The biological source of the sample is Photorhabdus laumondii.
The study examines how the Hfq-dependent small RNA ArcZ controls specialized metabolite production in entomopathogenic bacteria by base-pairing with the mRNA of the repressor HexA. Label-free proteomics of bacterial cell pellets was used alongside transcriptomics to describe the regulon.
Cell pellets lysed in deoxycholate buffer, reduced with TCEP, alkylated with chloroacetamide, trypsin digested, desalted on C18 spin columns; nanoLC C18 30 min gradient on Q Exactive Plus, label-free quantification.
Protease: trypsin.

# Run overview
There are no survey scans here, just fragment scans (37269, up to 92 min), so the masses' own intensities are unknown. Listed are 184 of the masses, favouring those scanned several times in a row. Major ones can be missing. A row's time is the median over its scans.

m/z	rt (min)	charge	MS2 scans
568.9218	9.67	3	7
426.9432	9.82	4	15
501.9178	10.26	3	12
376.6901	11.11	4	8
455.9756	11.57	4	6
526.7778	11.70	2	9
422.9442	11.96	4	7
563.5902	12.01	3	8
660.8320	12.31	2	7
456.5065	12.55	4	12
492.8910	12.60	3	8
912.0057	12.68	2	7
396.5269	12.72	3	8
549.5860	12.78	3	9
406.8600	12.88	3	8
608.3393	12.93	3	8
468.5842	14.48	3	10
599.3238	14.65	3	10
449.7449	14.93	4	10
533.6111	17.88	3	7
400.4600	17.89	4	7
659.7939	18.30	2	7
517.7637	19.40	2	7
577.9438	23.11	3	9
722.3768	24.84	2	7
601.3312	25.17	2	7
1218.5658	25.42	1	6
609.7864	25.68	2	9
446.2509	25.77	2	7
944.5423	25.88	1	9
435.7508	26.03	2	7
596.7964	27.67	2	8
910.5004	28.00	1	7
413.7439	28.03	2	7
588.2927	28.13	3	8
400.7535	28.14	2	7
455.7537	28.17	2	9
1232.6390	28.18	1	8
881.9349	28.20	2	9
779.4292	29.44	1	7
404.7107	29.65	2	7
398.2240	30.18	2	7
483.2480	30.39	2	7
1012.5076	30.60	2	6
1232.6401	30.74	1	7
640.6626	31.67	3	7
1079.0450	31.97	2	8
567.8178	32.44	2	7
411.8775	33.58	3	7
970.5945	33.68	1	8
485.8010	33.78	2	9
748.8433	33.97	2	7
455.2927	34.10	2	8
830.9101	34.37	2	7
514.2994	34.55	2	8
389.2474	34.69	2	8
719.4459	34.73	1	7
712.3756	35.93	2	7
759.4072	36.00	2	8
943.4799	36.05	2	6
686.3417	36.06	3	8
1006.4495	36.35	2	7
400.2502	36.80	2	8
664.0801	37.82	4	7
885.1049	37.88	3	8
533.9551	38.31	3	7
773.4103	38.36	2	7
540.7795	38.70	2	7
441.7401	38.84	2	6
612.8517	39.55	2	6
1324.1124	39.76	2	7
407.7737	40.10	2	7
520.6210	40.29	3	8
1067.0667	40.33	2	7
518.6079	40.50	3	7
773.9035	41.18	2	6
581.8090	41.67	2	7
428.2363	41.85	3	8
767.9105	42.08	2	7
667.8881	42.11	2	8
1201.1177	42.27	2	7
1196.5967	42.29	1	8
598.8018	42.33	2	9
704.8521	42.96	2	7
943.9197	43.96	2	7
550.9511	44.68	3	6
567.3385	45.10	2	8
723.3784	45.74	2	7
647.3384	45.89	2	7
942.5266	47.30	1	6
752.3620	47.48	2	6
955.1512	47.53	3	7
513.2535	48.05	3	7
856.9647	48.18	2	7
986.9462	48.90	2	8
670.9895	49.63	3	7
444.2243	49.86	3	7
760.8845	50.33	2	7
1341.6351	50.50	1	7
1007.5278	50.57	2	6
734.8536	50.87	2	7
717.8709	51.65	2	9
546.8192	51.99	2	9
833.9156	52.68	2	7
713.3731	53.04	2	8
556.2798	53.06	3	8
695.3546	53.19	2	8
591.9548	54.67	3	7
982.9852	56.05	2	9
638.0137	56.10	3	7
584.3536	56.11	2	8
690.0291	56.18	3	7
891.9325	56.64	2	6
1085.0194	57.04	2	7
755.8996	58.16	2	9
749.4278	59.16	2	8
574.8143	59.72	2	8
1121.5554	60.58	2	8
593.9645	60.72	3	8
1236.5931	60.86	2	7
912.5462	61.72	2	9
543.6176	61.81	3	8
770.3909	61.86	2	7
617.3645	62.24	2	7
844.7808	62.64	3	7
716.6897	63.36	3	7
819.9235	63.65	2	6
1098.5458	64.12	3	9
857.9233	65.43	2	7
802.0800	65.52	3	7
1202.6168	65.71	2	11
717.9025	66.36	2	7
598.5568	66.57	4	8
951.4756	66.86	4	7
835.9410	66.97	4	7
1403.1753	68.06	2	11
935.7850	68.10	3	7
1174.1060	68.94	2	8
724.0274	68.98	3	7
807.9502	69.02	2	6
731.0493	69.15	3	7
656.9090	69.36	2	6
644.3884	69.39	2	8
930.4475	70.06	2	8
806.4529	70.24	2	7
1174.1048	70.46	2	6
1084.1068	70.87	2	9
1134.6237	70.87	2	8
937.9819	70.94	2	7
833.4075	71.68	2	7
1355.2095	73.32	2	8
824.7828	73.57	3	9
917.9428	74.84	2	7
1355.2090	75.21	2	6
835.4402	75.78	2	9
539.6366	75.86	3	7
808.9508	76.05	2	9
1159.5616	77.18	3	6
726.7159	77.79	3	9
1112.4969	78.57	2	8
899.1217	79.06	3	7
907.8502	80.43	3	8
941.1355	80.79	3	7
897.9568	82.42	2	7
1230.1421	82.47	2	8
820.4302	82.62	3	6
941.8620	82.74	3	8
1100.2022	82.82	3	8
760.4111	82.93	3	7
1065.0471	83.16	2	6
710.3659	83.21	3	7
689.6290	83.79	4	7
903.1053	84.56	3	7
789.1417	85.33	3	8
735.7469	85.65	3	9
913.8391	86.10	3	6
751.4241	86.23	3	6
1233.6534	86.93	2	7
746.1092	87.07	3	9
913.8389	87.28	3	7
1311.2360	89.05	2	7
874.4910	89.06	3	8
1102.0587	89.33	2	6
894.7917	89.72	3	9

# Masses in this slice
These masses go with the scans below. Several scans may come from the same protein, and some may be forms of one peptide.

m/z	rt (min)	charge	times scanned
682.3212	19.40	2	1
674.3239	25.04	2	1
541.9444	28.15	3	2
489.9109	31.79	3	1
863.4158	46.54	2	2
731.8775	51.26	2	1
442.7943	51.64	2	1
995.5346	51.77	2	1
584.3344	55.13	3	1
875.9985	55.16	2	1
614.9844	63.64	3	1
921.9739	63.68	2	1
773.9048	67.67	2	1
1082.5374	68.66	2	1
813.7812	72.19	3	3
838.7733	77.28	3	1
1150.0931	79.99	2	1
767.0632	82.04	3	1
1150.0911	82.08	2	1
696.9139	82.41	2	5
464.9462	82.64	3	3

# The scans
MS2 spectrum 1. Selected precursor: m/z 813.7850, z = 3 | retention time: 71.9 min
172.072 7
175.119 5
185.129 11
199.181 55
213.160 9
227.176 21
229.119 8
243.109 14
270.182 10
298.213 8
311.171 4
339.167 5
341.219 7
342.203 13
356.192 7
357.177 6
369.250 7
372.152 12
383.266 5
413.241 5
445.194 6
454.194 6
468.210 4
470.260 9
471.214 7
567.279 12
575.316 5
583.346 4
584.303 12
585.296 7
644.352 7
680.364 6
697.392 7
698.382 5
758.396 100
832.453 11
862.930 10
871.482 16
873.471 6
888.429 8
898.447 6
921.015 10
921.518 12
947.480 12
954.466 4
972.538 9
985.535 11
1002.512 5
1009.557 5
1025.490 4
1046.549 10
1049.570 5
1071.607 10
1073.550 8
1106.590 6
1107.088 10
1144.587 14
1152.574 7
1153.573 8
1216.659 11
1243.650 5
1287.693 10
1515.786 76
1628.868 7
Proposed sequence: LINGAEVLIPMAGLVDKEAELSR via the M+1 peak
Match probability: 0.90
Alternative assignments: LIN(deam)GAEVLIPMAGLVDKEAELSR [0.10]
Either deamidation, or the instrument picked a heavier isotope.
Source protein: Valine--tRNA ligase (valS, Q7MZ25)
Annotation for the leading candidate: 172.07 -> int(NG) | 175.12 -> y(1) | 199.18 -> a(2) | 213.16 -> int(VL) | 227.18 -> b(2) | 229.12 -> int(EV) | 243.11 -> int(NGA) | 270.18 -> int(GLV) | 341.22 -> b(3) | 342.20 -> int(EVL) | 356.19 -> int(INGA) | 357.18 -> int(GAEV) | 372.15 -> int(NGAE) | 413.24 -> int(AEVL) | 575.32 -> y(5) | 644.35 -> y(12)++ | 680.36 -> b(7)-NH3 | 697.39 -> b(7) | 758.40 -> y(14)++ | 832.45 -> y(7) | 871.48 -> y(16)++ | 921.02 -> y(17)++ | 921.52 -> y(17)++ isotope | 947.48 -> y(8) | 985.54 -> y(18)++ | 1046.55 -> y(9) | 1049.57 -> y(20)++ | 1106.59 -> y(21)++ | 1107.09 -> y(21)++ isotope | 1216.66 -> y(11) | 1287.69 -> y(12) | 1515.79 -> y(14) | 1628.87 -> y(15)

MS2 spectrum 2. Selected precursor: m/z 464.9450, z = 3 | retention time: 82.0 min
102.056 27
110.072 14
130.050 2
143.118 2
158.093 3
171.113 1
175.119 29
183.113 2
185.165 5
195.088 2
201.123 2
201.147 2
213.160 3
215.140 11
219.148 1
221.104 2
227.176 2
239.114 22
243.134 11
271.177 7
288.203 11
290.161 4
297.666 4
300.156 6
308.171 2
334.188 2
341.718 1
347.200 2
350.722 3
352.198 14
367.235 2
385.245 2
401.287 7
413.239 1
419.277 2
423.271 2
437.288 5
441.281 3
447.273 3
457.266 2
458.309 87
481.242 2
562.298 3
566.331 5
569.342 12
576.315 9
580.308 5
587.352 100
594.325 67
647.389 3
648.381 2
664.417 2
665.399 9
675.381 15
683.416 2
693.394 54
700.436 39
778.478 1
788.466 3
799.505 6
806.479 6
Proposed sequence: HTLIEVLEGLLR
Match probability: 0.99
Source protein: Valine--tRNA ligase (valS, Q7MZ25)
Annotation: 102.06 -> imm. E | 110.07 -> imm. H | 143.12 -> int(GL-CO) | 158.09 -> y(1)-NH3 | 171.11 -> int(GL) | 175.12 -> y(1) | 185.17 -> int(VL-CO) | 201.15 -> y(3)++ | 213.16 -> int(VL) | 215.14 -> int(TL) | 221.10 -> b(2)-H2O | 227.18 -> int(LI) | 239.11 -> b(2) | 243.13 -> int(IE) | 271.18 -> y(2)-NH3 | 288.20 -> y(2) | 297.67 -> b(5)++ | 300.16 -> int(LEG) | 334.19 -> b(3)-H2O | 341.72 -> y(6)-H2O++ | 347.20 -> b(6)++ | 350.72 -> y(6)++ | 352.20 -> b(3) | 401.29 -> y(3) | 413.24 -> int(LEGL) | 441.28 -> y(4)-NH3 | 447.27 -> b(4)-H2O | 457.27 -> int(TLIE) | 458.31 -> y(4) | 566.33 -> a(5) | 569.34 -> y(5)-H2O | 576.32 -> b(5)-H2O | 587.35 -> y(5) | 594.33 -> b(5) | 665.40 -> a(6) | 675.38 -> b(6)-H2O | 683.42 -> y(6)-NH3 | 693.39 -> b(6) | 700.44 -> y(6) | 778.48 -> a(7) | 788.47 -> b(7)-H2O | 799.51 -> y(7) | 806.48 -> b(7)

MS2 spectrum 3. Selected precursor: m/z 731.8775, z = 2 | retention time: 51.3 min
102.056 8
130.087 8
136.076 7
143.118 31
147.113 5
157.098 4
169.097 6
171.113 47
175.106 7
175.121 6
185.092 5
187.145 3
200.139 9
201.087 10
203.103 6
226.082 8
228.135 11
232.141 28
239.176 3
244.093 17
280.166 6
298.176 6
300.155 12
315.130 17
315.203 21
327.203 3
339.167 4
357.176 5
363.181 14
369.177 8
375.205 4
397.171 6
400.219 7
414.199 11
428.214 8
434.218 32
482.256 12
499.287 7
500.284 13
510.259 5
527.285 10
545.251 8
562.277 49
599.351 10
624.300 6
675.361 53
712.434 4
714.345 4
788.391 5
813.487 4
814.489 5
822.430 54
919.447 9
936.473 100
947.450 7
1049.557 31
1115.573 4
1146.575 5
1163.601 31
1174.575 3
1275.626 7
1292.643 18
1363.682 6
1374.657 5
Proposed sequence: VAENLNFIQAMGR
Match probability: 0.99
Source protein: Valine--tRNA ligase (valS, Q7MZ25)
Annotation: 102.06 -> imm. E | 143.12 -> a(2) | 171.11 -> b(2) | 175.12 -> y(1) | 200.14 -> int(NL-CO) | 201.09 -> int(AE) | 226.08 -> int(EN-H2O) | 228.14 -> int(NL) | 232.14 -> y(2) | 244.09 -> int(EN) | 300.16 -> b(3) | 315.13 -> int(AEN) | 339.17 -> int(ENL-H2O) | 357.18 -> int(ENL) | 363.18 -> y(3) | 375.21 -> int(LNF) | 397.17 -> b(4)-NH3 | 414.20 -> b(4) | 428.21 -> int(AENL) | 434.22 -> y(4) | 499.29 -> a(5) | 510.26 -> b(5)-NH3 | 527.29 -> b(5) | 545.25 -> y(5)-NH3 | 562.28 -> y(5) | 624.30 -> b(6)-NH3 | 675.36 -> y(6) | 788.39 -> b(7) | 822.43 -> y(7) | 919.45 -> y(8)-NH3 | 936.47 -> y(8) | 1049.56 -> y(9) | 1146.58 -> y(10)-NH3 | 1163.60 -> y(10) | 1275.63 -> y(11)-NH3 | 1292.64 -> y(11) | 1363.68 -> y(12)
Probable co-eluting peptide: TTPSIIAYTQDGETLVGQPAK [z=3] - 147.11 -> y(1) | 203.10 -> b(2) | 315.20 -> y(3) | 500.28 -> y(5) | 599.35 -> y(6) | 712.43 -> y(7) | 813.49 -> y(8)

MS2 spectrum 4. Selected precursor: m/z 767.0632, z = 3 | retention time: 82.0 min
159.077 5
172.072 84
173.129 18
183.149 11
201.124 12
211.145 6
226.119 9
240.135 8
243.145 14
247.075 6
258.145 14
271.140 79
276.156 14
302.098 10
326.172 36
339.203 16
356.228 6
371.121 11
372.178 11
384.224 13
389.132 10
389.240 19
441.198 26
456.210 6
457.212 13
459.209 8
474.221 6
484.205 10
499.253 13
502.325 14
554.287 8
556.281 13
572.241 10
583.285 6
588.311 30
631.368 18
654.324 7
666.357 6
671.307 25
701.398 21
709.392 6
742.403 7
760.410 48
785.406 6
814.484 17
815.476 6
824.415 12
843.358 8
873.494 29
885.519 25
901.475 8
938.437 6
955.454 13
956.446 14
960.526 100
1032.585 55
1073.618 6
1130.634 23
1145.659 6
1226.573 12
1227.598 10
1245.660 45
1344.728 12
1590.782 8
Proposed sequence: GNVIDPLDMVDGISLEELLEK
Match probability: 0.99
Source protein: Valine--tRNA ligase (valS, Q7MZ25)
Annotation: 172.07 -> b(2) | 173.13 -> int(IS-CO) | 183.15 -> int(PL-CO) | 201.12 -> int(IS) | 211.15 -> int(PL) | 243.15 -> a(3) | 247.08 -> int(DM) | 258.15 -> y(2)-H2O | 271.14 -> b(3) | 276.16 -> y(2) | 326.17 -> int(IDP) | 356.23 -> a(4) | 372.18 -> int(LEE) | 384.22 -> b(4) | 389.24 -> y(3) | 441.20 -> int(DPLD) | 457.21 -> int(PLDM) | 459.21 -> int(SLEE) | 499.25 -> b(5) | 502.33 -> y(4) | 556.28 -> int(PLDMV) | 631.37 -> y(5) | 671.31 -> int(PLDMVD) | 709.39 -> b(7) | 742.40 -> y(6)-H2O | 760.41 -> y(6) | 824.42 -> b(8) | 873.49 -> y(7) | 938.44 -> b(9)-NH3 | 955.45 -> b(9) | 956.45 -> b(9) isotope | 960.53 -> y(8) | 1073.62 -> y(9) | 1130.63 -> y(10) | 1226.57 -> b(12) | 1245.66 -> y(11) | 1344.73 -> y(12) | 1590.78 -> y(14)

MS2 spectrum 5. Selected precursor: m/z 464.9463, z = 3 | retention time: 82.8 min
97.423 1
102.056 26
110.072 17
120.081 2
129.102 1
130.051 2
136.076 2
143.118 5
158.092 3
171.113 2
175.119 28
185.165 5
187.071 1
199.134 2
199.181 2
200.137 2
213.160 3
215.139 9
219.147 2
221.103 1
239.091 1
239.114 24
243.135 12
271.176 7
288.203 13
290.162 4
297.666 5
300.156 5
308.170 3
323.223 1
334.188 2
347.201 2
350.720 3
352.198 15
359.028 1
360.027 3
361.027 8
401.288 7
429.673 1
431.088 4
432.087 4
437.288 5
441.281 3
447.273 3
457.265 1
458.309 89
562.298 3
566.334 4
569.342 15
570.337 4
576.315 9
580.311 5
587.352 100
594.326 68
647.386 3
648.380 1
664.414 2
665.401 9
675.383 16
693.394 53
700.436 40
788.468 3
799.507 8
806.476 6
Same precursor as scan 2. Shared peaks include that scan's y(1), y(2), y(3), y(4), y(5), y(6), y(6)++ and y(7).
Proposed sequence: HTLIEVLEGLLR
Match probability: 0.99
Source protein: Valine--tRNA ligase (valS, Q7MZ25)
Annotation: 102.06 -> imm. E | 110.07 -> imm. H | 143.12 -> int(GL-CO) | 158.09 -> y(1)-NH3 | 171.11 -> int(GL) | 175.12 -> y(1) | 185.17 -> int(VL-CO) | 187.07 -> int(EG) | 213.16 -> int(VL) | 215.14 -> int(TL) | 221.10 -> b(2)-H2O | 239.11 -> b(2) | 243.14 -> int(IE) | 271.18 -> y(2)-NH3 | 288.20 -> y(2) | 297.67 -> b(5)++ | 300.16 -> int(LEG) | 334.19 -> b(3)-H2O | 347.20 -> b(6)++ | 350.72 -> y(6)++ | 352.20 -> b(3) | 401.29 -> y(3) | 441.28 -> y(4)-NH3 | 447.27 -> b(4)-H2O | 457.27 -> int(TLIE) | 458.31 -> y(4) | 566.33 -> a(5) | 569.34 -> y(5)-H2O | 570.34 -> y(5)-H2O isotope | 576.32 -> b(5)-H2O | 587.35 -> y(5) | 594.33 -> b(5) | 665.40 -> a(6) | 675.38 -> b(6)-H2O | 693.39 -> b(6) | 700.44 -> y(6) | 788.47 -> b(7)-H2O | 799.51 -> y(7) | 806.48 -> b(7)

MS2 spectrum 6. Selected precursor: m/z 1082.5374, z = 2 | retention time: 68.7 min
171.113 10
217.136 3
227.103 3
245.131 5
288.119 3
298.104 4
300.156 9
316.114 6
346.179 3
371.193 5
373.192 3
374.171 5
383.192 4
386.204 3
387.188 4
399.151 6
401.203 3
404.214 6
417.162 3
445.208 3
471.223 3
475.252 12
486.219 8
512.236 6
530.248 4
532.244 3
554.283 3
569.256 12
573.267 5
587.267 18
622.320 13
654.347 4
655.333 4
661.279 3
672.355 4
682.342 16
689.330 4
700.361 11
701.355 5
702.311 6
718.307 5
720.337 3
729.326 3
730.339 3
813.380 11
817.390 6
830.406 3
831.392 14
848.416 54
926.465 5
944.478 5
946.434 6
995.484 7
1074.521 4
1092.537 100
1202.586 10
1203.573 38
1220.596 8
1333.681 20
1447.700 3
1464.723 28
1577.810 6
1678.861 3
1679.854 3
Proposed sequence: GIEADTIMLQPFPEFAQEK
Match probability: 0.99
Source protein: Valine--tRNA ligase (valS, Q7MZ25)
Annotation: 171.11 -> b(2) | 217.14 -> int(IM-CO) | 227.10 -> int(PE) | 245.13 -> int(IM) | 288.12 -> int(ADT) | 298.10 -> int(EAD-H2O) | 300.16 -> b(3) | 316.11 -> int(EAD) | 346.18 -> int(TIM) | 371.19 -> b(4) | 373.19 -> int(MLQ) | 374.17 -> int(FPE) | 386.20 -> y(3)-H2O | 387.19 -> y(3)-NH3 | 401.20 -> int(ADTI) | 404.21 -> y(3) | 417.16 -> int(EADT) | 445.21 -> int(PEFA) | 471.22 -> int(PFPE) | 475.25 -> y(4) | 486.22 -> b(5) | 569.26 -> b(6)-H2O | 573.27 -> int(PEFAQ) | 587.27 -> b(6) | 622.32 -> y(5) | 682.34 -> b(7)-H2O | 689.33 -> int(PFPEFA) | 702.31 -> int(PEFAQE) | 813.38 -> b(8)-H2O | 830.41 -> y(7)-H2O | 831.39 -> b(8) | 848.42 -> y(7) | 926.47 -> b(9)-H2O | 944.48 -> b(9) | 995.48 -> y(8) | 1074.52 -> y(9)-H2O | 1092.54 -> y(9) | 1202.59 -> y(10)-H2O | 1203.57 -> y(10)-NH3 | 1220.60 -> y(10) | 1333.68 -> y(11) | 1447.70 -> y(12)-NH3 | 1464.72 -> y(12) | 1577.81 -> y(13) | 1678.86 -> y(14) | 1679.85 -> y(14) isotope

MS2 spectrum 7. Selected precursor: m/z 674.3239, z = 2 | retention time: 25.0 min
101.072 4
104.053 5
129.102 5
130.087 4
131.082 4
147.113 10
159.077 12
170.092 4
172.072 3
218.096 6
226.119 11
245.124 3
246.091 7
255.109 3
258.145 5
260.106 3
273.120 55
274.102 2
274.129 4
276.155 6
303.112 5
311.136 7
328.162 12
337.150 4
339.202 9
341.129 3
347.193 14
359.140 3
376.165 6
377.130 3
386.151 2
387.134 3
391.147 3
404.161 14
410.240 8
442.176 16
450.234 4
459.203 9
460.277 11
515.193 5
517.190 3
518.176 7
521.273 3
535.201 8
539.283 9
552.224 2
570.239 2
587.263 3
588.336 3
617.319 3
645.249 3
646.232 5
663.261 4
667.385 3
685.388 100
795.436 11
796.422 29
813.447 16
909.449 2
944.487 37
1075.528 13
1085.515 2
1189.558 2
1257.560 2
Proposed sequence: TGNMMQPQLAEK
Match probability: 0.99
Source protein: Valine--tRNA ligase (valS, Q7MZ25)
Annotation: 101.07 -> imm. Q | 104.05 -> imm. M | 129.10 -> y(1)-H2O | 130.09 -> y(1)-NH3 | 131.08 -> a(2) | 147.11 -> y(1) | 159.08 -> b(2) | 172.07 -> int(GN) | 218.10 -> int(NM-CO) | 226.12 -> int(QP) | 245.12 -> a(3) | 246.09 -> int(NM) | 255.11 -> b(3)-H2O | 258.15 -> y(2)-H2O | 260.11 -> int(MQ) | 273.12 -> b(3) | 276.16 -> y(2) | 303.11 -> int(GNM) | 339.20 -> int(PQL) | 347.19 -> y(3) | 376.17 -> a(4) | 377.13 -> int(NMM) | 386.15 -> b(4)-H2O | 387.13 -> b(4)-NH3 | 391.15 -> int(MMQ) | 404.16 -> b(4) | 410.24 -> int(PQLA) | 460.28 -> y(4) | 517.19 -> b(5)-H2O | 518.18 -> b(5)-NH3 | 535.20 -> b(5) | 539.28 -> int(PQLAE) | 588.34 -> y(5) | 645.25 -> b(6)-H2O | 646.23 -> b(6)-NH3 | 663.26 -> b(6) | 667.39 -> y(6)-H2O | 685.39 -> y(6) | 795.44 -> y(7)-H2O | 796.42 -> y(7)-NH3 | 813.45 -> y(7) | 944.49 -> y(8) | 1075.53 -> y(9)

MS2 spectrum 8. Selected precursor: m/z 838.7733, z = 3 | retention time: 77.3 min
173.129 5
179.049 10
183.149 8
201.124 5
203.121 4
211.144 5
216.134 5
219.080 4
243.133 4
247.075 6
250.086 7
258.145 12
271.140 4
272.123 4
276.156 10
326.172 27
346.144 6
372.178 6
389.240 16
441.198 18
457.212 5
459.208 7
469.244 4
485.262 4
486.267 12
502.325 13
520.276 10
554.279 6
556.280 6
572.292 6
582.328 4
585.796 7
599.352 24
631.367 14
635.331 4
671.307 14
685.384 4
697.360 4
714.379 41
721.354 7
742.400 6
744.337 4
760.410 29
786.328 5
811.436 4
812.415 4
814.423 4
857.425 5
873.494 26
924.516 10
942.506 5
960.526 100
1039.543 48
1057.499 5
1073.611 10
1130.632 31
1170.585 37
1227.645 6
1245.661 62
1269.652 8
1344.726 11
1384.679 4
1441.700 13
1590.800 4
Compared with scan 4, the neutral mass is about 215.13 Da heavier. The peaks in common include that scan's y(6), y(7), y(8), y(9), y(10), y(11), y(12) and y(14). Shifted by that mass: scan 4's b(3) to 486.27 (b(5) here), b(4) to 599.35 (b(6) here), b(5) to 714.38 (b(7) here), b(7) to 924.52 (b(9) here), b(8) to 1039.54 (b(10) here).
Proposed sequence: SKGNVIDPLDMVDGISLEELLEK
Match probability: 0.99
Source protein: Valine--tRNA ligase (valS, Q7MZ25)
Annotation: 173.13 -> int(IS-CO) | 183.15 -> int(PL-CO) | 201.12 -> int(IS) | 211.14 -> int(PL) | 216.13 -> b(2) | 219.08 -> int(DM-CO) | 243.13 -> int(LE) | 247.08 -> int(DM) | 258.15 -> y(2)-H2O | 271.14 -> int(GNV) | 272.12 -> int(VDG) | 276.16 -> y(2) | 326.17 -> int(IDP) | 346.14 -> int(DMV) | 372.18 -> int(LEE) | 389.24 -> y(3) | 441.20 -> int(DPLD) | 457.21 -> int(PLDM) | 459.21 -> int(SLEE) | 469.24 -> b(5)-NH3 | 485.26 -> int(LEEL) | 486.27 -> b(5) | 502.33 -> y(4) | 520.28 -> b(10)++ | 556.28 -> int(PLDMV) | 582.33 -> b(6)-NH3 | 585.80 -> b(11)++ | 599.35 -> b(6) | 631.37 -> y(5) | 635.33 -> b(12)++ | 671.31 -> int(PLDMVD) | 714.38 -> b(7) | 721.35 -> b(14)++ | 742.40 -> y(6)-H2O | 760.41 -> y(6) | 811.44 -> b(8) | 812.42 -> b(16)-H2O++ | 873.49 -> y(7) | 924.52 -> b(9) | 960.53 -> y(8) | 1039.54 -> b(10) | 1073.61 -> y(9) | 1130.63 -> y(10) | 1170.59 -> b(11) | 1227.65 -> y(11)-H2O | 1245.66 -> y(11) | 1269.65 -> b(12) | 1344.73 -> y(12) | 1384.68 -> b(13) | 1441.70 -> b(14) | 1590.80 -> y(14)

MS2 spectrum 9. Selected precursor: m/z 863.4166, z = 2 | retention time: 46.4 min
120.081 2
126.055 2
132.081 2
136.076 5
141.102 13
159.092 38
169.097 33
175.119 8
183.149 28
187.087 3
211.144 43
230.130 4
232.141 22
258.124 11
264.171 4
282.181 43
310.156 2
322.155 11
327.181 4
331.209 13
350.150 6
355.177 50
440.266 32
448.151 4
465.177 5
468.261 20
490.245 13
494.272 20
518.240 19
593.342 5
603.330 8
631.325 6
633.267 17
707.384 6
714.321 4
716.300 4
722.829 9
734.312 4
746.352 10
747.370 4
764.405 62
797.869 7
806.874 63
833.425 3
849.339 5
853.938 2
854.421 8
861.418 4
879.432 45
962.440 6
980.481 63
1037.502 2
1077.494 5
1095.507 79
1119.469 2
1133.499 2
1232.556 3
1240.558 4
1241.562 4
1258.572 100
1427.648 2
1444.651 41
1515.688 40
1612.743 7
Proposed sequence: IPAWYDTN(deam)GNVYVGR
Match probability: 0.99
Source protein: Valine--tRNA ligase (valS, Q7MZ25)
Annotation: 136.08 -> imm. Y | 141.10 -> int(PA-CO) | 159.09 -> imm. W | 169.10 -> int(PA) | 175.12 -> y(1) | 183.15 -> a(2) | 211.14 -> b(2) | 230.13 -> int(AW-CO) | 232.14 -> y(2) | 258.12 -> int(AW) | 264.17 -> b(3)-H2O | 282.18 -> b(3) | 322.16 -> int(WY-CO) | 331.21 -> y(3) | 350.15 -> int(WY) | 355.18 -> int(PAW) | 440.27 -> a(4) | 465.18 -> int(WYD) | 468.26 -> b(4) | 494.27 -> y(4) | 518.24 -> int(PAWY) | 593.34 -> y(5) | 603.33 -> a(5) | 631.33 -> b(5) | 633.27 -> int(PAWYD) | 707.38 -> y(6) | 714.32 -> y(12)-NH3++ | 722.83 -> y(12)++ | 734.31 -> int(PAWYDT) | 746.35 -> b(6) | 764.41 -> y(7) | 797.87 -> y(14)-H2O++ | 806.87 -> y(14)++ | 879.43 -> y(8) | 980.48 -> y(9) | 1077.49 -> y(10)-H2O | 1095.51 -> y(10) | 1133.50 -> b(10) | 1232.56 -> b(11) | 1240.56 -> y(11)-H2O | 1241.56 -> y(11)-H2O isotope | 1258.57 -> y(11) | 1444.65 -> y(12) | 1515.69 -> y(13) | 1612.74 -> y(14)

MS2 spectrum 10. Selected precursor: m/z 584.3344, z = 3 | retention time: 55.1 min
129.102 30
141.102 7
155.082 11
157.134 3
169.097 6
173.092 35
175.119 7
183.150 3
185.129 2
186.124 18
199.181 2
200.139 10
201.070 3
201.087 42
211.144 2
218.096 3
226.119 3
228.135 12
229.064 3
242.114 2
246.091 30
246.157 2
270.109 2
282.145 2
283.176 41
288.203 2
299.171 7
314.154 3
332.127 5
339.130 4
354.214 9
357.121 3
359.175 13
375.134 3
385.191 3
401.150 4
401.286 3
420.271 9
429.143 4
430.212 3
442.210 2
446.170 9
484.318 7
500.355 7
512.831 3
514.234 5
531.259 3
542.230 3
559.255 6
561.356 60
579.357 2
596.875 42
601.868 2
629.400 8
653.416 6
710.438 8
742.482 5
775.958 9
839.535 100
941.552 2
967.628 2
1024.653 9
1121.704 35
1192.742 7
Proposed sequence: AEMNIAPGKPLEVLLR
Match probability: 0.99
Source protein: Valine--tRNA ligase (valS, Q7MZ25)
Annotation: 141.10 -> int(AP-CO) | 155.08 -> int(PG) | 157.13 -> int(IA-CO) | 169.10 -> int(AP) | 173.09 -> a(2) | 175.12 -> y(1) | 183.15 -> int(PL-CO) | 185.13 -> int(IA) | 186.12 -> int(GK) | 200.14 -> int(NI-CO) | 201.09 -> b(2) | 211.14 -> int(PL) | 218.10 -> int(MN-CO) | 226.12 -> int(APG) | 228.14 -> int(NI) | 246.09 -> int(MN) | 283.18 -> int(PGK) | 288.20 -> y(2) | 299.17 -> int(NIA) | 332.13 -> b(3) | 354.21 -> int(APGK) | 357.12 -> int(EMN-H2O) | 359.18 -> int(MNI) | 375.13 -> int(EMN) | 401.29 -> y(3) | 420.27 -> y(7)++ | 429.14 -> b(4)-NH3 | 430.21 -> int(MNIA) | 446.17 -> b(4) | 484.32 -> y(8)++ | 500.36 -> y(4) | 512.83 -> y(9)++ | 531.26 -> a(5) | 542.23 -> b(5)-NH3 | 559.26 -> b(5) | 561.36 -> y(10)++ | 596.88 -> y(11)++ | 629.40 -> y(5) | 653.42 -> y(12)++ | 710.44 -> y(13)++ | 742.48 -> y(6) | 775.96 -> y(14)++ | 839.54 -> y(7) | 967.63 -> y(8) | 1024.65 -> y(9) | 1121.70 -> y(10) | 1192.74 -> y(11)

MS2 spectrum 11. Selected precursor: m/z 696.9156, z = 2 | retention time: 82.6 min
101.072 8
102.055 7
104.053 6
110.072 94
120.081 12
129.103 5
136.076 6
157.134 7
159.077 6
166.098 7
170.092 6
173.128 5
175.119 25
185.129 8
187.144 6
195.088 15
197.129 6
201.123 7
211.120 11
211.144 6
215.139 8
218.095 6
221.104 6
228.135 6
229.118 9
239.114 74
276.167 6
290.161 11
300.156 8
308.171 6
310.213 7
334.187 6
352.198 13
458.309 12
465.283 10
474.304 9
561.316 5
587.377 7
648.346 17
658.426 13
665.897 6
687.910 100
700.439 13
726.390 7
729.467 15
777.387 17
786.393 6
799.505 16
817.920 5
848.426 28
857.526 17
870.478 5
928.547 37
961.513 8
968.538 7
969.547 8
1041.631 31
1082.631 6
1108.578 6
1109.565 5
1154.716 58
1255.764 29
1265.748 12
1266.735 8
The same neutral mass as scan 5, at another charge and at about the same time. The peaks in common include that scan's b(2), b(3), y(1), y(4), y(6) and y(7).
Proposed sequence: HTLIEVLEGLLR
Match probability: 0.99
Source protein: Valine--tRNA ligase (valS, Q7MZ25)
Annotation: 102.06 -> imm. E | 110.07 -> imm. H | 175.12 -> y(1) | 187.14 -> int(TL-CO) | 197.13 -> int(TL-H2O) | 201.12 -> int(EV-CO) | 211.12 -> a(2) | 215.14 -> int(TL) | 221.10 -> b(2)-H2O | 229.12 -> int(EV) | 239.11 -> b(2) | 300.16 -> int(LEG) | 334.19 -> b(3)-H2O | 352.20 -> b(3) | 458.31 -> y(4) | 465.28 -> b(4) | 687.91 -> p-H2O++ | 700.44 -> y(6) | 799.51 -> y(7) | 928.55 -> y(8) | 1041.63 -> y(9) | 1154.72 -> y(10) | 1255.76 -> y(11)

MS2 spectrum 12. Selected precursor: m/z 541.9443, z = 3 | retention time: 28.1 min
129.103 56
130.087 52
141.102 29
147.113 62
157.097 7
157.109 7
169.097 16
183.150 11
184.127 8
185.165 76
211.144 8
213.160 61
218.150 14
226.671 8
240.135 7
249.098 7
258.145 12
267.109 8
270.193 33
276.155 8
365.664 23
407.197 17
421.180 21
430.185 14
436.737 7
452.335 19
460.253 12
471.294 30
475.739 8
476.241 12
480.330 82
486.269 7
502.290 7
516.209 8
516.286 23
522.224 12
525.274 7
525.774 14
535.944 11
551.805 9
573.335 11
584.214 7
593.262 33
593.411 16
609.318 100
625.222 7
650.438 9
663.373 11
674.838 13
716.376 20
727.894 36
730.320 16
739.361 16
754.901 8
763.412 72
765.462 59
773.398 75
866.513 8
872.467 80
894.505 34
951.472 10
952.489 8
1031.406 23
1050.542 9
Proposed sequence: RIPIIGDEHADMEK
Match probability: 0.99
Source protein: Valine--tRNA ligase (valS, Q7MZ25)
Annotation: 129.10 -> y(1)-H2O | 130.09 -> y(1)-NH3 | 147.11 -> y(1) | 183.15 -> int(IP-CO) | 184.13 -> b(3)++ | 211.14 -> int(IP) | 249.10 -> int(EH-H2O) | 258.15 -> y(2)-H2O | 267.11 -> int(EH) | 270.19 -> b(2) | 276.16 -> y(2) | 365.66 -> y(6)++ | 407.20 -> y(3) | 421.18 -> y(7)-H2O++ | 430.19 -> y(7)++ | 452.34 -> a(4) | 480.33 -> b(4) | 516.21 -> y(9)++ | 516.29 -> b(9)++ | 522.22 -> y(4) | 535.94 -> p-H2O+++ | 551.81 -> b(10)++ | 593.26 -> y(5) | 593.41 -> b(5) | 609.32 -> b(11)++ | 650.44 -> b(6) | 674.84 -> b(12)++ | 730.32 -> y(6) | 739.36 -> b(13)++ | 765.46 -> b(7) | 866.51 -> a(8) | 894.51 -> b(8) | 1031.41 -> y(9)
Probable co-eluting peptide: LVVGGGMPVQK [z=2] - 213.16 -> b(2) | 471.29 -> y(4) | 716.38 -> y(7) | 773.40 -> y(8) | 872.47 -> y(9)

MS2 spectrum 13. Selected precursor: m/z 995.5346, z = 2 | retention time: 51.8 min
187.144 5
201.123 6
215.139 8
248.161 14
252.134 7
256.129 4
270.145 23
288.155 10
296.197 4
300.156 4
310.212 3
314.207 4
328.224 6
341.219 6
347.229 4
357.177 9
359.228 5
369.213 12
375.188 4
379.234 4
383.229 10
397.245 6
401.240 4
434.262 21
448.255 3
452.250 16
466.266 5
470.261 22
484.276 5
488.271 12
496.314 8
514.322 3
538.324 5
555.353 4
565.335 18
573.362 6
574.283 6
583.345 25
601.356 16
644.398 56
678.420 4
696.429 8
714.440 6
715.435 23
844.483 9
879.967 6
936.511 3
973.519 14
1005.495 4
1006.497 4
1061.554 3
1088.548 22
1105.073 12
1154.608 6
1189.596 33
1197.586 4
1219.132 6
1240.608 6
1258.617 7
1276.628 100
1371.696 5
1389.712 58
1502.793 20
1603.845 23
Proposed sequence: LSSVTLLSTDEEAPISVTK
Match probability: 0.99
Source protein: Valine--tRNA ligase (valS, Q7MZ25)
Annotation: 187.14 -> int(TL-CO) | 201.12 -> b(2) | 215.14 -> int(TL) | 248.16 -> y(2) | 270.15 -> b(3)-H2O | 288.16 -> b(3) | 296.20 -> int(VTL-H2O) | 310.21 -> int(TLL-H2O) | 314.21 -> int(VTL) | 328.22 -> int(TLL) | 347.23 -> y(3) | 369.21 -> b(4)-H2O | 375.19 -> int(SSVT) | 397.25 -> int(PISV) | 401.24 -> int(SVTL) | 434.26 -> y(4) | 470.26 -> b(5)-H2O | 488.27 -> b(5) | 573.36 -> a(6) | 583.35 -> b(6)-H2O | 601.36 -> b(6) | 644.40 -> y(6) | 696.43 -> b(7)-H2O | 714.44 -> b(7) | 715.44 -> y(7) | 844.48 -> y(8) | 973.52 -> y(9) | 1088.55 -> y(10) | 1189.60 -> y(11) | 1258.62 -> y(12)-H2O | 1276.63 -> y(12) | 1371.70 -> y(13)-H2O | 1389.71 -> y(13) | 1502.79 -> y(14) | 1603.85 -> y(15)

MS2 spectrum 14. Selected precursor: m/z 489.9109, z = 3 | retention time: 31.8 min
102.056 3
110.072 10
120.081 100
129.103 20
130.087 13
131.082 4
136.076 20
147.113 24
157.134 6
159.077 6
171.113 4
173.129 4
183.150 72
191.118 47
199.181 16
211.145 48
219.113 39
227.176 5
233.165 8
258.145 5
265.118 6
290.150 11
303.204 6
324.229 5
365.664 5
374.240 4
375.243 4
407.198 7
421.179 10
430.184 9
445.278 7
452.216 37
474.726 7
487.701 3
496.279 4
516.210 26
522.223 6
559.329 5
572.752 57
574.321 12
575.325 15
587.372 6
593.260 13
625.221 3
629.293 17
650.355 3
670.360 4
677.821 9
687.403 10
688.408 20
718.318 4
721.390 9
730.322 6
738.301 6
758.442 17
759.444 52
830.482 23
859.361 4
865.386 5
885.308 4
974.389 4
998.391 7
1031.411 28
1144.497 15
Compared with scan 12, this peptide measures about 156.10 Da lighter. Shared peaks include that scan's y(3), y(4), y(5), y(6), y(6)++, y(7)++, y(9) and y(9)++. Shifted by that mass: that scan's b(4) to 324.23 (b(3) here).
Proposed sequence: IPIIGDEHADMEK
Match probability: 0.99
Source protein: Valine--tRNA ligase (valS, Q7MZ25)
Annotation: 102.06 -> imm. E | 110.07 -> imm. H | 129.10 -> y(1)-H2O | 130.09 -> y(1)-NH3 | 147.11 -> y(1) | 171.11 -> int(IG) | 183.15 -> a(2) | 199.18 -> int(II-CO) | 211.15 -> b(2) | 227.18 -> int(II) | 258.15 -> y(2)-H2O | 324.23 -> b(3) | 365.66 -> y(6)++ | 407.20 -> y(3) | 421.18 -> y(7)-H2O++ | 430.18 -> y(7)++ | 452.22 -> y(12)+++ | 487.70 -> y(8)++ | 496.28 -> int(PIIGD) | 516.21 -> y(9)++ | 522.22 -> y(4) | 572.75 -> y(10)++ | 593.26 -> y(5) | 629.29 -> y(11)++ | 677.82 -> y(12)++ | 730.32 -> y(6) | 859.36 -> y(7) | 974.39 -> y(8) | 1031.41 -> y(9) | 1144.50 -> y(10)
Probable co-eluting peptide: FAALEAAGVK [z=2] - 219.11 -> b(2) | 290.15 -> b(3) | 303.20 -> y(3) | 374.24 -> y(4) | 445.28 -> y(5) | 574.32 -> y(6) | 687.40 -> y(7) | 758.44 -> y(8)

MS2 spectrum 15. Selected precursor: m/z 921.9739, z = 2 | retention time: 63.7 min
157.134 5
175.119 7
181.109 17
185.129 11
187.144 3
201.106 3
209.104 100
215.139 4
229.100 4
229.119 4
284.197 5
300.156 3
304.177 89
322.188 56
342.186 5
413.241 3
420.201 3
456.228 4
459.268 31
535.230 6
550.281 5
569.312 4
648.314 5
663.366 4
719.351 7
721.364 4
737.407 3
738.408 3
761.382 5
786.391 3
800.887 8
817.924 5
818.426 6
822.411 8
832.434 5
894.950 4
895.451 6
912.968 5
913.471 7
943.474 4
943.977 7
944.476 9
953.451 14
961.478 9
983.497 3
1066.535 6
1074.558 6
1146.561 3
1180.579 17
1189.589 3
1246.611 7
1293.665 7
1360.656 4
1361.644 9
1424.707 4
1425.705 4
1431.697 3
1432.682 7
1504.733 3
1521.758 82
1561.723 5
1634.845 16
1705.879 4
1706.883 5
Proposed sequence: HALPMINIMTFDGNIR
Match probability: 0.99
Source protein: Valine--tRNA ligase (valS, Q7MZ25)
Annotation: 157.13 -> int(AL-CO) | 175.12 -> y(1) | 181.11 -> a(2) | 185.13 -> int(AL) | 201.11 -> int(PM-CO) | 209.10 -> b(2) | 229.10 -> int(PM) | 304.18 -> b(3)-H2O | 322.19 -> b(3) | 342.19 -> int(LPM) | 456.23 -> int(PMIN) | 459.27 -> y(4) | 550.28 -> b(5) | 569.31 -> int(PMINI) | 663.37 -> b(6) | 721.36 -> y(6) | 761.38 -> y(13)++ | 817.92 -> y(14)++ | 818.43 -> y(14)++ isotope | 822.41 -> y(7) | 912.97 -> p-H2O++ | 913.47 -> p-H2O++ isotope | 953.45 -> y(8) | 1066.54 -> y(9) | 1180.58 -> y(10) | 1293.67 -> y(11) | 1424.71 -> y(12) | 1425.71 -> y(12) isotope | 1504.73 -> y(13)-NH3 | 1521.76 -> y(13) | 1634.85 -> y(14) | 1705.88 -> y(15) | 1706.88 -> y(15) isotope

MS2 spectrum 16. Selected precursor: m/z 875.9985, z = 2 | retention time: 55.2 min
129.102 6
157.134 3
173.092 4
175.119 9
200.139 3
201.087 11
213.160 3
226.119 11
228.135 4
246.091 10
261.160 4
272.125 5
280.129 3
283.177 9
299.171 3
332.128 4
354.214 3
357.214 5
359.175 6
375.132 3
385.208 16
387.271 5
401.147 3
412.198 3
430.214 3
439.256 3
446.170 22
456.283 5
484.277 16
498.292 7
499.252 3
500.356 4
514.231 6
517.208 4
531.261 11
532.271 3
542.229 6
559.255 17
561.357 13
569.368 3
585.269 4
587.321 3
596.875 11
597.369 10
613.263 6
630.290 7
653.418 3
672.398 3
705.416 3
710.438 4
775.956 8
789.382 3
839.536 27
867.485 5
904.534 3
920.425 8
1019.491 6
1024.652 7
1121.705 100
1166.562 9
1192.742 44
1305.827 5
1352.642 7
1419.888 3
Same neutral mass as scan 10, in a different charge state and at about the same time. The peaks in common include that scan's y(9), y(10), y(10)++, y(11), y(11)++, y(12)++, y(13)++ and y(14)++.
Proposed sequence: AEMNIAPGKPLEVLLR
Match probability: 0.99
Source protein: Valine--tRNA ligase (valS, Q7MZ25)
Annotation: 173.09 -> a(2) | 175.12 -> y(1) | 200.14 -> int(NI-CO) | 201.09 -> b(2) | 213.16 -> int(VL) | 226.12 -> int(APG) | 228.14 -> int(NI) | 246.09 -> int(MN) | 283.18 -> int(PGK) | 299.17 -> int(NIA) | 332.13 -> b(3) | 354.21 -> int(APGK) | 359.18 -> int(MNI) | 375.13 -> int(EMN) | 430.21 -> int(MNIA) | 439.26 -> int(PLEV) | 446.17 -> b(4) | 500.36 -> y(4) | 531.26 -> a(5) | 532.27 -> a(5) isotope | 542.23 -> b(5)-NH3 | 559.26 -> b(5) | 561.36 -> y(10)++ | 596.88 -> y(11)++ | 597.37 -> y(11)++ isotope | 613.26 -> b(6)-NH3 | 630.29 -> b(6) | 653.42 -> y(12)++ | 710.44 -> y(13)++ | 775.96 -> y(14)++ | 839.54 -> y(7) | 867.49 -> p-NH3++ | 1024.65 -> y(9) | 1121.71 -> y(10) | 1192.74 -> y(11) | 1305.83 -> y(12)

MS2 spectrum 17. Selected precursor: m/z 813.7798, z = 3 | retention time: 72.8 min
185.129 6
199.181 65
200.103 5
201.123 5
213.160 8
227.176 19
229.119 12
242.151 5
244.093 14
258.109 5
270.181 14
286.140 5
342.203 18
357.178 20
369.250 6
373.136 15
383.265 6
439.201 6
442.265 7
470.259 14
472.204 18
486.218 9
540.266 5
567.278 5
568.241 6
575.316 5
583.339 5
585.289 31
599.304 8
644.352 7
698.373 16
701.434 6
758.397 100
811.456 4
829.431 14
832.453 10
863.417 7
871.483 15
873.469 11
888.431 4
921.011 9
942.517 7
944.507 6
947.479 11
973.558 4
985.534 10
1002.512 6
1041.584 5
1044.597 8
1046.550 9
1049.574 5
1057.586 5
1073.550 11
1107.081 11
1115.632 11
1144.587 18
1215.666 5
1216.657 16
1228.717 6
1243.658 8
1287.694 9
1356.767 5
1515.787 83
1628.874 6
Proposed sequence: LIN(deam)GAEVLIPMAGLVDKEAELSR
Match probability: 0.99
Source protein: Valine--tRNA ligase (valS, Q7MZ25)
Annotation: 199.18 -> a(2) | 201.12 -> int(LS) | 213.16 -> int(VL) | 227.18 -> b(2) | 229.12 -> int(IN(deam)) | 242.15 -> int(AGL) | 244.09 -> int(N(deam)GA) | 258.11 -> int(GAE) | 270.18 -> int(GLV) | 286.14 -> int(IN(deam)G) | 342.20 -> b(3) | 357.18 -> int(IN(deam)GA) | 373.14 -> int(N(deam)GAE) | 442.27 -> a(5) | 470.26 -> b(5) | 575.32 -> y(5) | 599.30 -> b(6) | 644.35 -> y(12)++ | 698.37 -> b(7) | 758.40 -> y(14)++ | 811.46 -> b(8) | 832.45 -> y(7) | 871.48 -> y(16)++ | 921.01 -> y(17)++ | 947.48 -> y(8) | 985.53 -> y(18)++ | 1046.55 -> y(9) | 1049.57 -> y(20)++ | 1107.08 -> y(21)++ | 1216.66 -> y(11) | 1287.69 -> y(12) | 1515.79 -> y(14) | 1628.87 -> y(15)

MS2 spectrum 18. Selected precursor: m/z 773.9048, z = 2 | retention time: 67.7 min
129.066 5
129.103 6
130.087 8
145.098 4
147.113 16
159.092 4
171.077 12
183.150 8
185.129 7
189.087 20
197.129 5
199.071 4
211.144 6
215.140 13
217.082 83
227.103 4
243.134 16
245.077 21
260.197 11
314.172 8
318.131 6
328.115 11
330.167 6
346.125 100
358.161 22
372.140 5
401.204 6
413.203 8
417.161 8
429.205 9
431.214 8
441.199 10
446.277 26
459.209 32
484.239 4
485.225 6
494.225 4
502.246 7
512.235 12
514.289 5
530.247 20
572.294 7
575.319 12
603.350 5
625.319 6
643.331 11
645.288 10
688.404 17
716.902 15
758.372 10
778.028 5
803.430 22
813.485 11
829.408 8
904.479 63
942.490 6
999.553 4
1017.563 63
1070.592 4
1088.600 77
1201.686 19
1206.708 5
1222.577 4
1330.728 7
Proposed sequence: TDELALTDLEWIK
Match probability: 0.99
Source protein: Valine--tRNA ligase (valS, Q7MZ25)
Annotation: 129.10 -> y(1)-H2O | 130.09 -> y(1)-NH3 | 147.11 -> y(1) | 159.09 -> imm. W | 185.13 -> int(LA) | 189.09 -> a(2) | 197.13 -> int(LT-H2O) | 199.07 -> b(2)-H2O | 215.14 -> int(LT) | 217.08 -> b(2) | 243.13 -> int(EL) | 245.08 -> int(DE) | 260.20 -> y(2) | 314.17 -> int(ELA) | 318.13 -> a(3) | 328.12 -> b(3)-H2O | 330.17 -> int(LTD) | 346.13 -> b(3) | 358.16 -> int(DEL) | 401.20 -> int(ALTD) | 429.21 -> int(DELA) | 431.21 -> a(4) | 441.20 -> b(4)-H2O | 446.28 -> y(3) | 459.21 -> b(4) | 502.25 -> a(5) | 512.24 -> b(5)-H2O | 530.25 -> b(5) | 575.32 -> y(4) | 625.32 -> b(6)-H2O | 643.33 -> b(6) | 688.40 -> y(5) | 803.43 -> y(6) | 904.48 -> y(7) | 999.55 -> y(8)-H2O | 1017.56 -> y(8) | 1070.59 -> y(9)-H2O | 1088.60 -> y(9) | 1201.69 -> y(10) | 1330.73 -> y(11)

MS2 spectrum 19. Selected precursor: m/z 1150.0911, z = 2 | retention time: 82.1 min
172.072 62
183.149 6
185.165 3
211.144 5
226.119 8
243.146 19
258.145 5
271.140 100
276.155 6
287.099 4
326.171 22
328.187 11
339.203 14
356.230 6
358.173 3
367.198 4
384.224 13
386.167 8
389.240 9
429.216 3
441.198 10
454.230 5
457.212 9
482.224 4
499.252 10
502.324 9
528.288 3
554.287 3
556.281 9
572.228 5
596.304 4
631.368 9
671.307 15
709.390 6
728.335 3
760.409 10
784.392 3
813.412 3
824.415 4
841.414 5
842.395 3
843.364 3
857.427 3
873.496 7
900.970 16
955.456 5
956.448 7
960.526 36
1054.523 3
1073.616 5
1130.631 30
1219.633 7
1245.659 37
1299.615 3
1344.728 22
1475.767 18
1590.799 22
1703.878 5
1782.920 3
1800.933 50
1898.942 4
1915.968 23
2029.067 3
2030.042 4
The same neutral mass as scan 4, at another charge and at about the same time. Recurring here: that scan's y(6), y(7), y(8), y(9), y(10), y(11), y(12) and y(14).
Proposed sequence: GNVIDPLDMVDGISLEELLEK
Match probability: 0.99
Source protein: Valine--tRNA ligase (valS, Q7MZ25)
Annotation: 172.07 -> b(2) | 183.15 -> int(PL-CO) | 211.14 -> int(PL) | 243.15 -> a(3) | 258.15 -> y(2)-H2O | 271.14 -> b(3) | 276.16 -> y(2) | 326.17 -> int(IDP) | 328.19 -> int(VID) | 356.23 -> a(4) | 367.20 -> b(4)-NH3 | 384.22 -> b(4) | 389.24 -> y(3) | 441.20 -> int(DPLD) | 457.21 -> int(PLDM) | 482.22 -> b(5)-NH3 | 499.25 -> b(5) | 502.32 -> y(4) | 556.28 -> int(PLDMV) | 596.30 -> b(6) | 631.37 -> y(5) | 671.31 -> int(PLDMVD) | 709.39 -> b(7) | 760.41 -> y(6) | 824.42 -> b(8) | 873.50 -> y(7) | 900.97 -> y(16)++ | 955.46 -> b(9) | 960.53 -> y(8) | 1054.52 -> b(10) | 1073.62 -> y(9) | 1130.63 -> y(10) | 1245.66 -> y(11) | 1344.73 -> y(12) | 1475.77 -> y(13) | 1590.80 -> y(14) | 1703.88 -> y(15) | 1782.92 -> y(16)-H2O | 1800.93 -> y(16) | 1898.94 -> y(17)-NH3 | 1915.97 -> y(17)

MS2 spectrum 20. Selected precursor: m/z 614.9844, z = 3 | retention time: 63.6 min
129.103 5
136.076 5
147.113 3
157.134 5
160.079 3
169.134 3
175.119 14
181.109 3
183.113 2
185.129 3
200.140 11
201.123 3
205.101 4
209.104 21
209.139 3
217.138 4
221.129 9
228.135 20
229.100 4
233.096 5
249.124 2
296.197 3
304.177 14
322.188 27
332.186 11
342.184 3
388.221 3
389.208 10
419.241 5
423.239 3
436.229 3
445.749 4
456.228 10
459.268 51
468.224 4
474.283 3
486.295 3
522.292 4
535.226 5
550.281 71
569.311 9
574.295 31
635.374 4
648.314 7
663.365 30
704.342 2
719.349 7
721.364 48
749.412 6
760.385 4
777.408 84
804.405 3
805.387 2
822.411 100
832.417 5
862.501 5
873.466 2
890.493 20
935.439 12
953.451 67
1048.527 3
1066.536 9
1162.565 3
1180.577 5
Same neutral mass as scan 15, in a different charge state and at about the same time. Recurring here: that scan's b(6), y(1), y(4), y(6), y(7), y(8), y(9) and y(10).
Proposed sequence: HALPMINIMTFDGNIR
Match probability: 0.99
Source protein: Valine--tRNA ligase (valS, Q7MZ25)
Annotation: 157.13 -> int(AL-CO) | 175.12 -> y(1) | 181.11 -> a(2) | 185.13 -> int(AL) | 200.14 -> int(IN-CO) | 205.10 -> int(MT-CO) | 209.10 -> b(2) | 221.13 -> int(TF-CO) | 228.14 -> int(IN) | 229.10 -> int(PM) | 233.10 -> int(MT) | 249.12 -> int(TF) | 304.18 -> b(3)-H2O | 322.19 -> b(3) | 332.19 -> b(6)++ | 342.18 -> int(LPM) | 389.21 -> b(7)++ | 419.24 -> b(4) | 445.75 -> b(8)++ | 456.23 -> int(PMIN) | 459.27 -> y(4) | 468.22 -> y(8)-H2O++ | 522.29 -> a(5) | 550.28 -> b(5) | 569.31 -> int(PMINI) | 574.30 -> y(5) | 635.37 -> a(6) | 663.37 -> b(6) | 704.34 -> y(6)-NH3 | 721.36 -> y(6) | 749.41 -> a(7) | 760.39 -> b(7)-NH3 | 777.41 -> b(7) | 804.41 -> y(7)-H2O | 805.39 -> y(7)-NH3 | 822.41 -> y(7) | 862.50 -> a(8) | 873.47 -> b(8)-NH3 | 890.49 -> b(8) | 935.44 -> y(8)-H2O | 953.45 -> y(8) | 1048.53 -> y(9)-H2O | 1066.54 -> y(9) | 1162.57 -> y(10)-H2O | 1180.58 -> y(10)

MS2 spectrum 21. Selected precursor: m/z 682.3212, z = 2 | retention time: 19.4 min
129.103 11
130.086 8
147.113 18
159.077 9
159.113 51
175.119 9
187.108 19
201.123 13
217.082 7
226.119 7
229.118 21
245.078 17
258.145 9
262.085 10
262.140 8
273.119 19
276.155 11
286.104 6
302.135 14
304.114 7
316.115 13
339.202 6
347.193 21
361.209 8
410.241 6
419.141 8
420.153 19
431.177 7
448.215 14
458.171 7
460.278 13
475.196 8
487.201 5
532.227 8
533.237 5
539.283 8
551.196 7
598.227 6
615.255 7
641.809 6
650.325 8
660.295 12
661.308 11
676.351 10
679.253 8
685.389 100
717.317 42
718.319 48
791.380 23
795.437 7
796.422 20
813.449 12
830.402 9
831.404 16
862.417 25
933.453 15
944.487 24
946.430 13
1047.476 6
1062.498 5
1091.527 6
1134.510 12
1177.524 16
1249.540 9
Compared with scan 7, this peptide measures about 15.99 Da heavier. The peaks in common include scan 7's b(3), y(1), y(2), y(3), y(4), y(6), y(7) and y(8). Shifted by that mass: that scan's b(4) to 420.15, b(5) to 551.20, b(6) to 679.25, y(9) to 1091.53.
Proposed sequence: TGNM(ox)MQPQLAEK
Match probability: 0.99
Source protein: Valine--tRNA ligase (valS, Q7MZ25)
Annotation: 129.10 -> y(1)-H2O | 130.09 -> y(1)-NH3 | 147.11 -> y(1) | 159.08 -> b(2) | 258.15 -> y(2)-H2O | 273.12 -> b(3) | 276.16 -> y(2) | 339.20 -> int(PQL) | 347.19 -> y(3) | 410.24 -> int(PQLA) | 420.15 -> b(4) | 460.28 -> y(4) | 487.20 -> b(5)-CH4SO | 539.28 -> int(PQLAE) | 551.20 -> b(5) | 615.26 -> b(6)-CH4SO | 650.33 -> p-CH4SO++ | 679.25 -> b(6) | 685.39 -> y(6) | 795.44 -> y(7)-H2O | 796.42 -> y(7)-NH3 | 813.45 -> y(7) | 944.49 -> y(8) | 1091.53 -> y(9)
Probable co-eluting peptide: SVDEAANSDIVDK [z=2] - 187.11 -> b(2) | 262.14 -> y(2) | 302.14 -> b(3) | 361.21 -> y(3) | 431.18 -> b(4) | 676.35 -> y(6)

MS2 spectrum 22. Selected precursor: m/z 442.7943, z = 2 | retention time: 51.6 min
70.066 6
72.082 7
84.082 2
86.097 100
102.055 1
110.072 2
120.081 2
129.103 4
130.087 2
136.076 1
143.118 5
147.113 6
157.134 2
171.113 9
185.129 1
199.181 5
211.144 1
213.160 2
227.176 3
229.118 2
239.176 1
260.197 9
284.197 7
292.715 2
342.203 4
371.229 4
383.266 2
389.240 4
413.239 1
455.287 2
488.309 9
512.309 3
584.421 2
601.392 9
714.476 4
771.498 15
Proposed sequence: LGLLVEIK
Match probability: 0.99
Source protein: Valine--tRNA ligase (valS, Q7MZ25)
Annotation: 72.08 -> imm. V | 84.08 -> imm. K-NH3 | 86.10 -> imm. L/I | 102.06 -> imm. E | 129.10 -> y(1)-H2O | 130.09 -> y(1)-NH3 | 143.12 -> a(2) | 147.11 -> y(1) | 171.11 -> b(2) | 199.18 -> int(LL-CO) | 213.16 -> int(LV) | 227.18 -> int(LL) | 229.12 -> int(VE) | 260.20 -> y(2) | 284.20 -> b(3) | 342.20 -> int(LVE) | 371.23 -> y(3)-H2O | 383.27 -> int(GLLV) | 389.24 -> y(3) | 455.29 -> int(LLVE) | 488.31 -> y(4) | 601.39 -> y(5) | 714.48 -> y(6) | 771.50 -> y(7)

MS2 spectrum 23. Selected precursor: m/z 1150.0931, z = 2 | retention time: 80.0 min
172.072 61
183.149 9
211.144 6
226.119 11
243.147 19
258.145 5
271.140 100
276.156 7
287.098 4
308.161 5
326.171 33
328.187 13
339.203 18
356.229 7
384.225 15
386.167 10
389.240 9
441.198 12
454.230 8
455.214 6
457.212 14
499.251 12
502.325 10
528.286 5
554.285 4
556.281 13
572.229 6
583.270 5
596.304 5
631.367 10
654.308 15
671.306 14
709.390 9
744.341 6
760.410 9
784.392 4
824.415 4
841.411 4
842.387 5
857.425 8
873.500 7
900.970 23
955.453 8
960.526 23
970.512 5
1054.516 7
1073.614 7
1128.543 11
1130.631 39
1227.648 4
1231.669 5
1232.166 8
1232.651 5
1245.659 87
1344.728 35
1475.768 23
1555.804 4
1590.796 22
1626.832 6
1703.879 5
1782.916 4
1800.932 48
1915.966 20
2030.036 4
The same neutral mass as scan 4, at another charge, but 2 min earlier. Shared peaks include scan 4's y(6), y(7), y(8), y(9), y(10), y(11), y(12) and y(14).
Proposed sequence: GNVIDPLDMVDGISLEELLEK
Match probability: 0.99
Source protein: Valine--tRNA ligase (valS, Q7MZ25)
Annotation: 172.07 -> b(2) | 183.15 -> int(PL-CO) | 211.14 -> int(PL) | 243.15 -> a(3) | 258.15 -> y(2)-H2O | 271.14 -> b(3) | 276.16 -> y(2) | 326.17 -> int(IDP) | 328.19 -> int(VID) | 356.23 -> a(4) | 384.23 -> b(4) | 389.24 -> y(3) | 441.20 -> int(DPLD) | 457.21 -> int(PLDM) | 499.25 -> b(5) | 502.33 -> y(4) | 556.28 -> int(PLDMV) | 596.30 -> b(6) | 631.37 -> y(5) | 671.31 -> int(PLDMVD) | 709.39 -> b(7) | 760.41 -> y(6) | 824.42 -> b(8) | 873.50 -> y(7) | 900.97 -> y(16)++ | 955.45 -> b(9) | 960.53 -> y(8) | 1054.52 -> b(10) | 1073.61 -> y(9) | 1130.63 -> y(10) | 1227.65 -> y(11)-H2O | 1245.66 -> y(11) | 1344.73 -> y(12) | 1475.77 -> y(13) | 1590.80 -> y(14) | 1703.88 -> y(15) | 1782.92 -> y(16)-H2O | 1800.93 -> y(16) | 1915.97 -> y(17)

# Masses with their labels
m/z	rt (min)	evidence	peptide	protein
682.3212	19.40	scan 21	TGNM(ox)MQPQLAEK	valS
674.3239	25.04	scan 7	TGNMMQPQLAEK	valS
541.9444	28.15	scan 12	RIPIIGDEHADMEK	valS
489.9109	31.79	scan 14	IPIIGDEHADMEK	valS
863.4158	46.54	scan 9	IPAWYDTN(deam)GNVYVGR	valS
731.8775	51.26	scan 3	VAENLNFIQAMGR	valS
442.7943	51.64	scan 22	LGLLVEIK	valS
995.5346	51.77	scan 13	LSSVTLLSTDEEAPISVTK	valS
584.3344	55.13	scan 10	AEMNIAPGKPLEVLLR	valS
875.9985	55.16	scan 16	AEMNIAPGKPLEVLLR	valS
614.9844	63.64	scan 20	HALPMINIMTFDGNIR	valS
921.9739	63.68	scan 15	HALPMINIMTFDGNIR	valS
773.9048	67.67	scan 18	TDELALTDLEWIK	valS
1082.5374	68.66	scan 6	GIEADTIMLQPFPEFAQEK	valS
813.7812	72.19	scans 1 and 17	LIN(deam)GAEVLIPMAGLVDKEAELSR	valS
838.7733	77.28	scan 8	SKGNVIDPLDMVDGISLEELLEK	valS
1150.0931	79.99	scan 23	GNVIDPLDMVDGISLEELLEK	valS
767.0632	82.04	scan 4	GNVIDPLDMVDGISLEELLEK	valS
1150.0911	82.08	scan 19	GNVIDPLDMVDGISLEELLEK	valS
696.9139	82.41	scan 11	HTLIEVLEGLLR	valS
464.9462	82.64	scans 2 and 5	HTLIEVLEGLLR	valS

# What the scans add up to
- Scans 1, 2, 3, 4, 5, 6, 7, 8, 9, 10, 11, 12, 13, 14, 15, 16, 17, 18, 19, 20, 21, 22 and 23: 15 peptides of Valine--tRNA ligase (valS, Q7MZ25). These scans cover residues 272-285, 307-322, 365-372, 449-463, 572-594, 596-607, 751-762, 784-815, 826-841 and 851-905 of its 965 residues.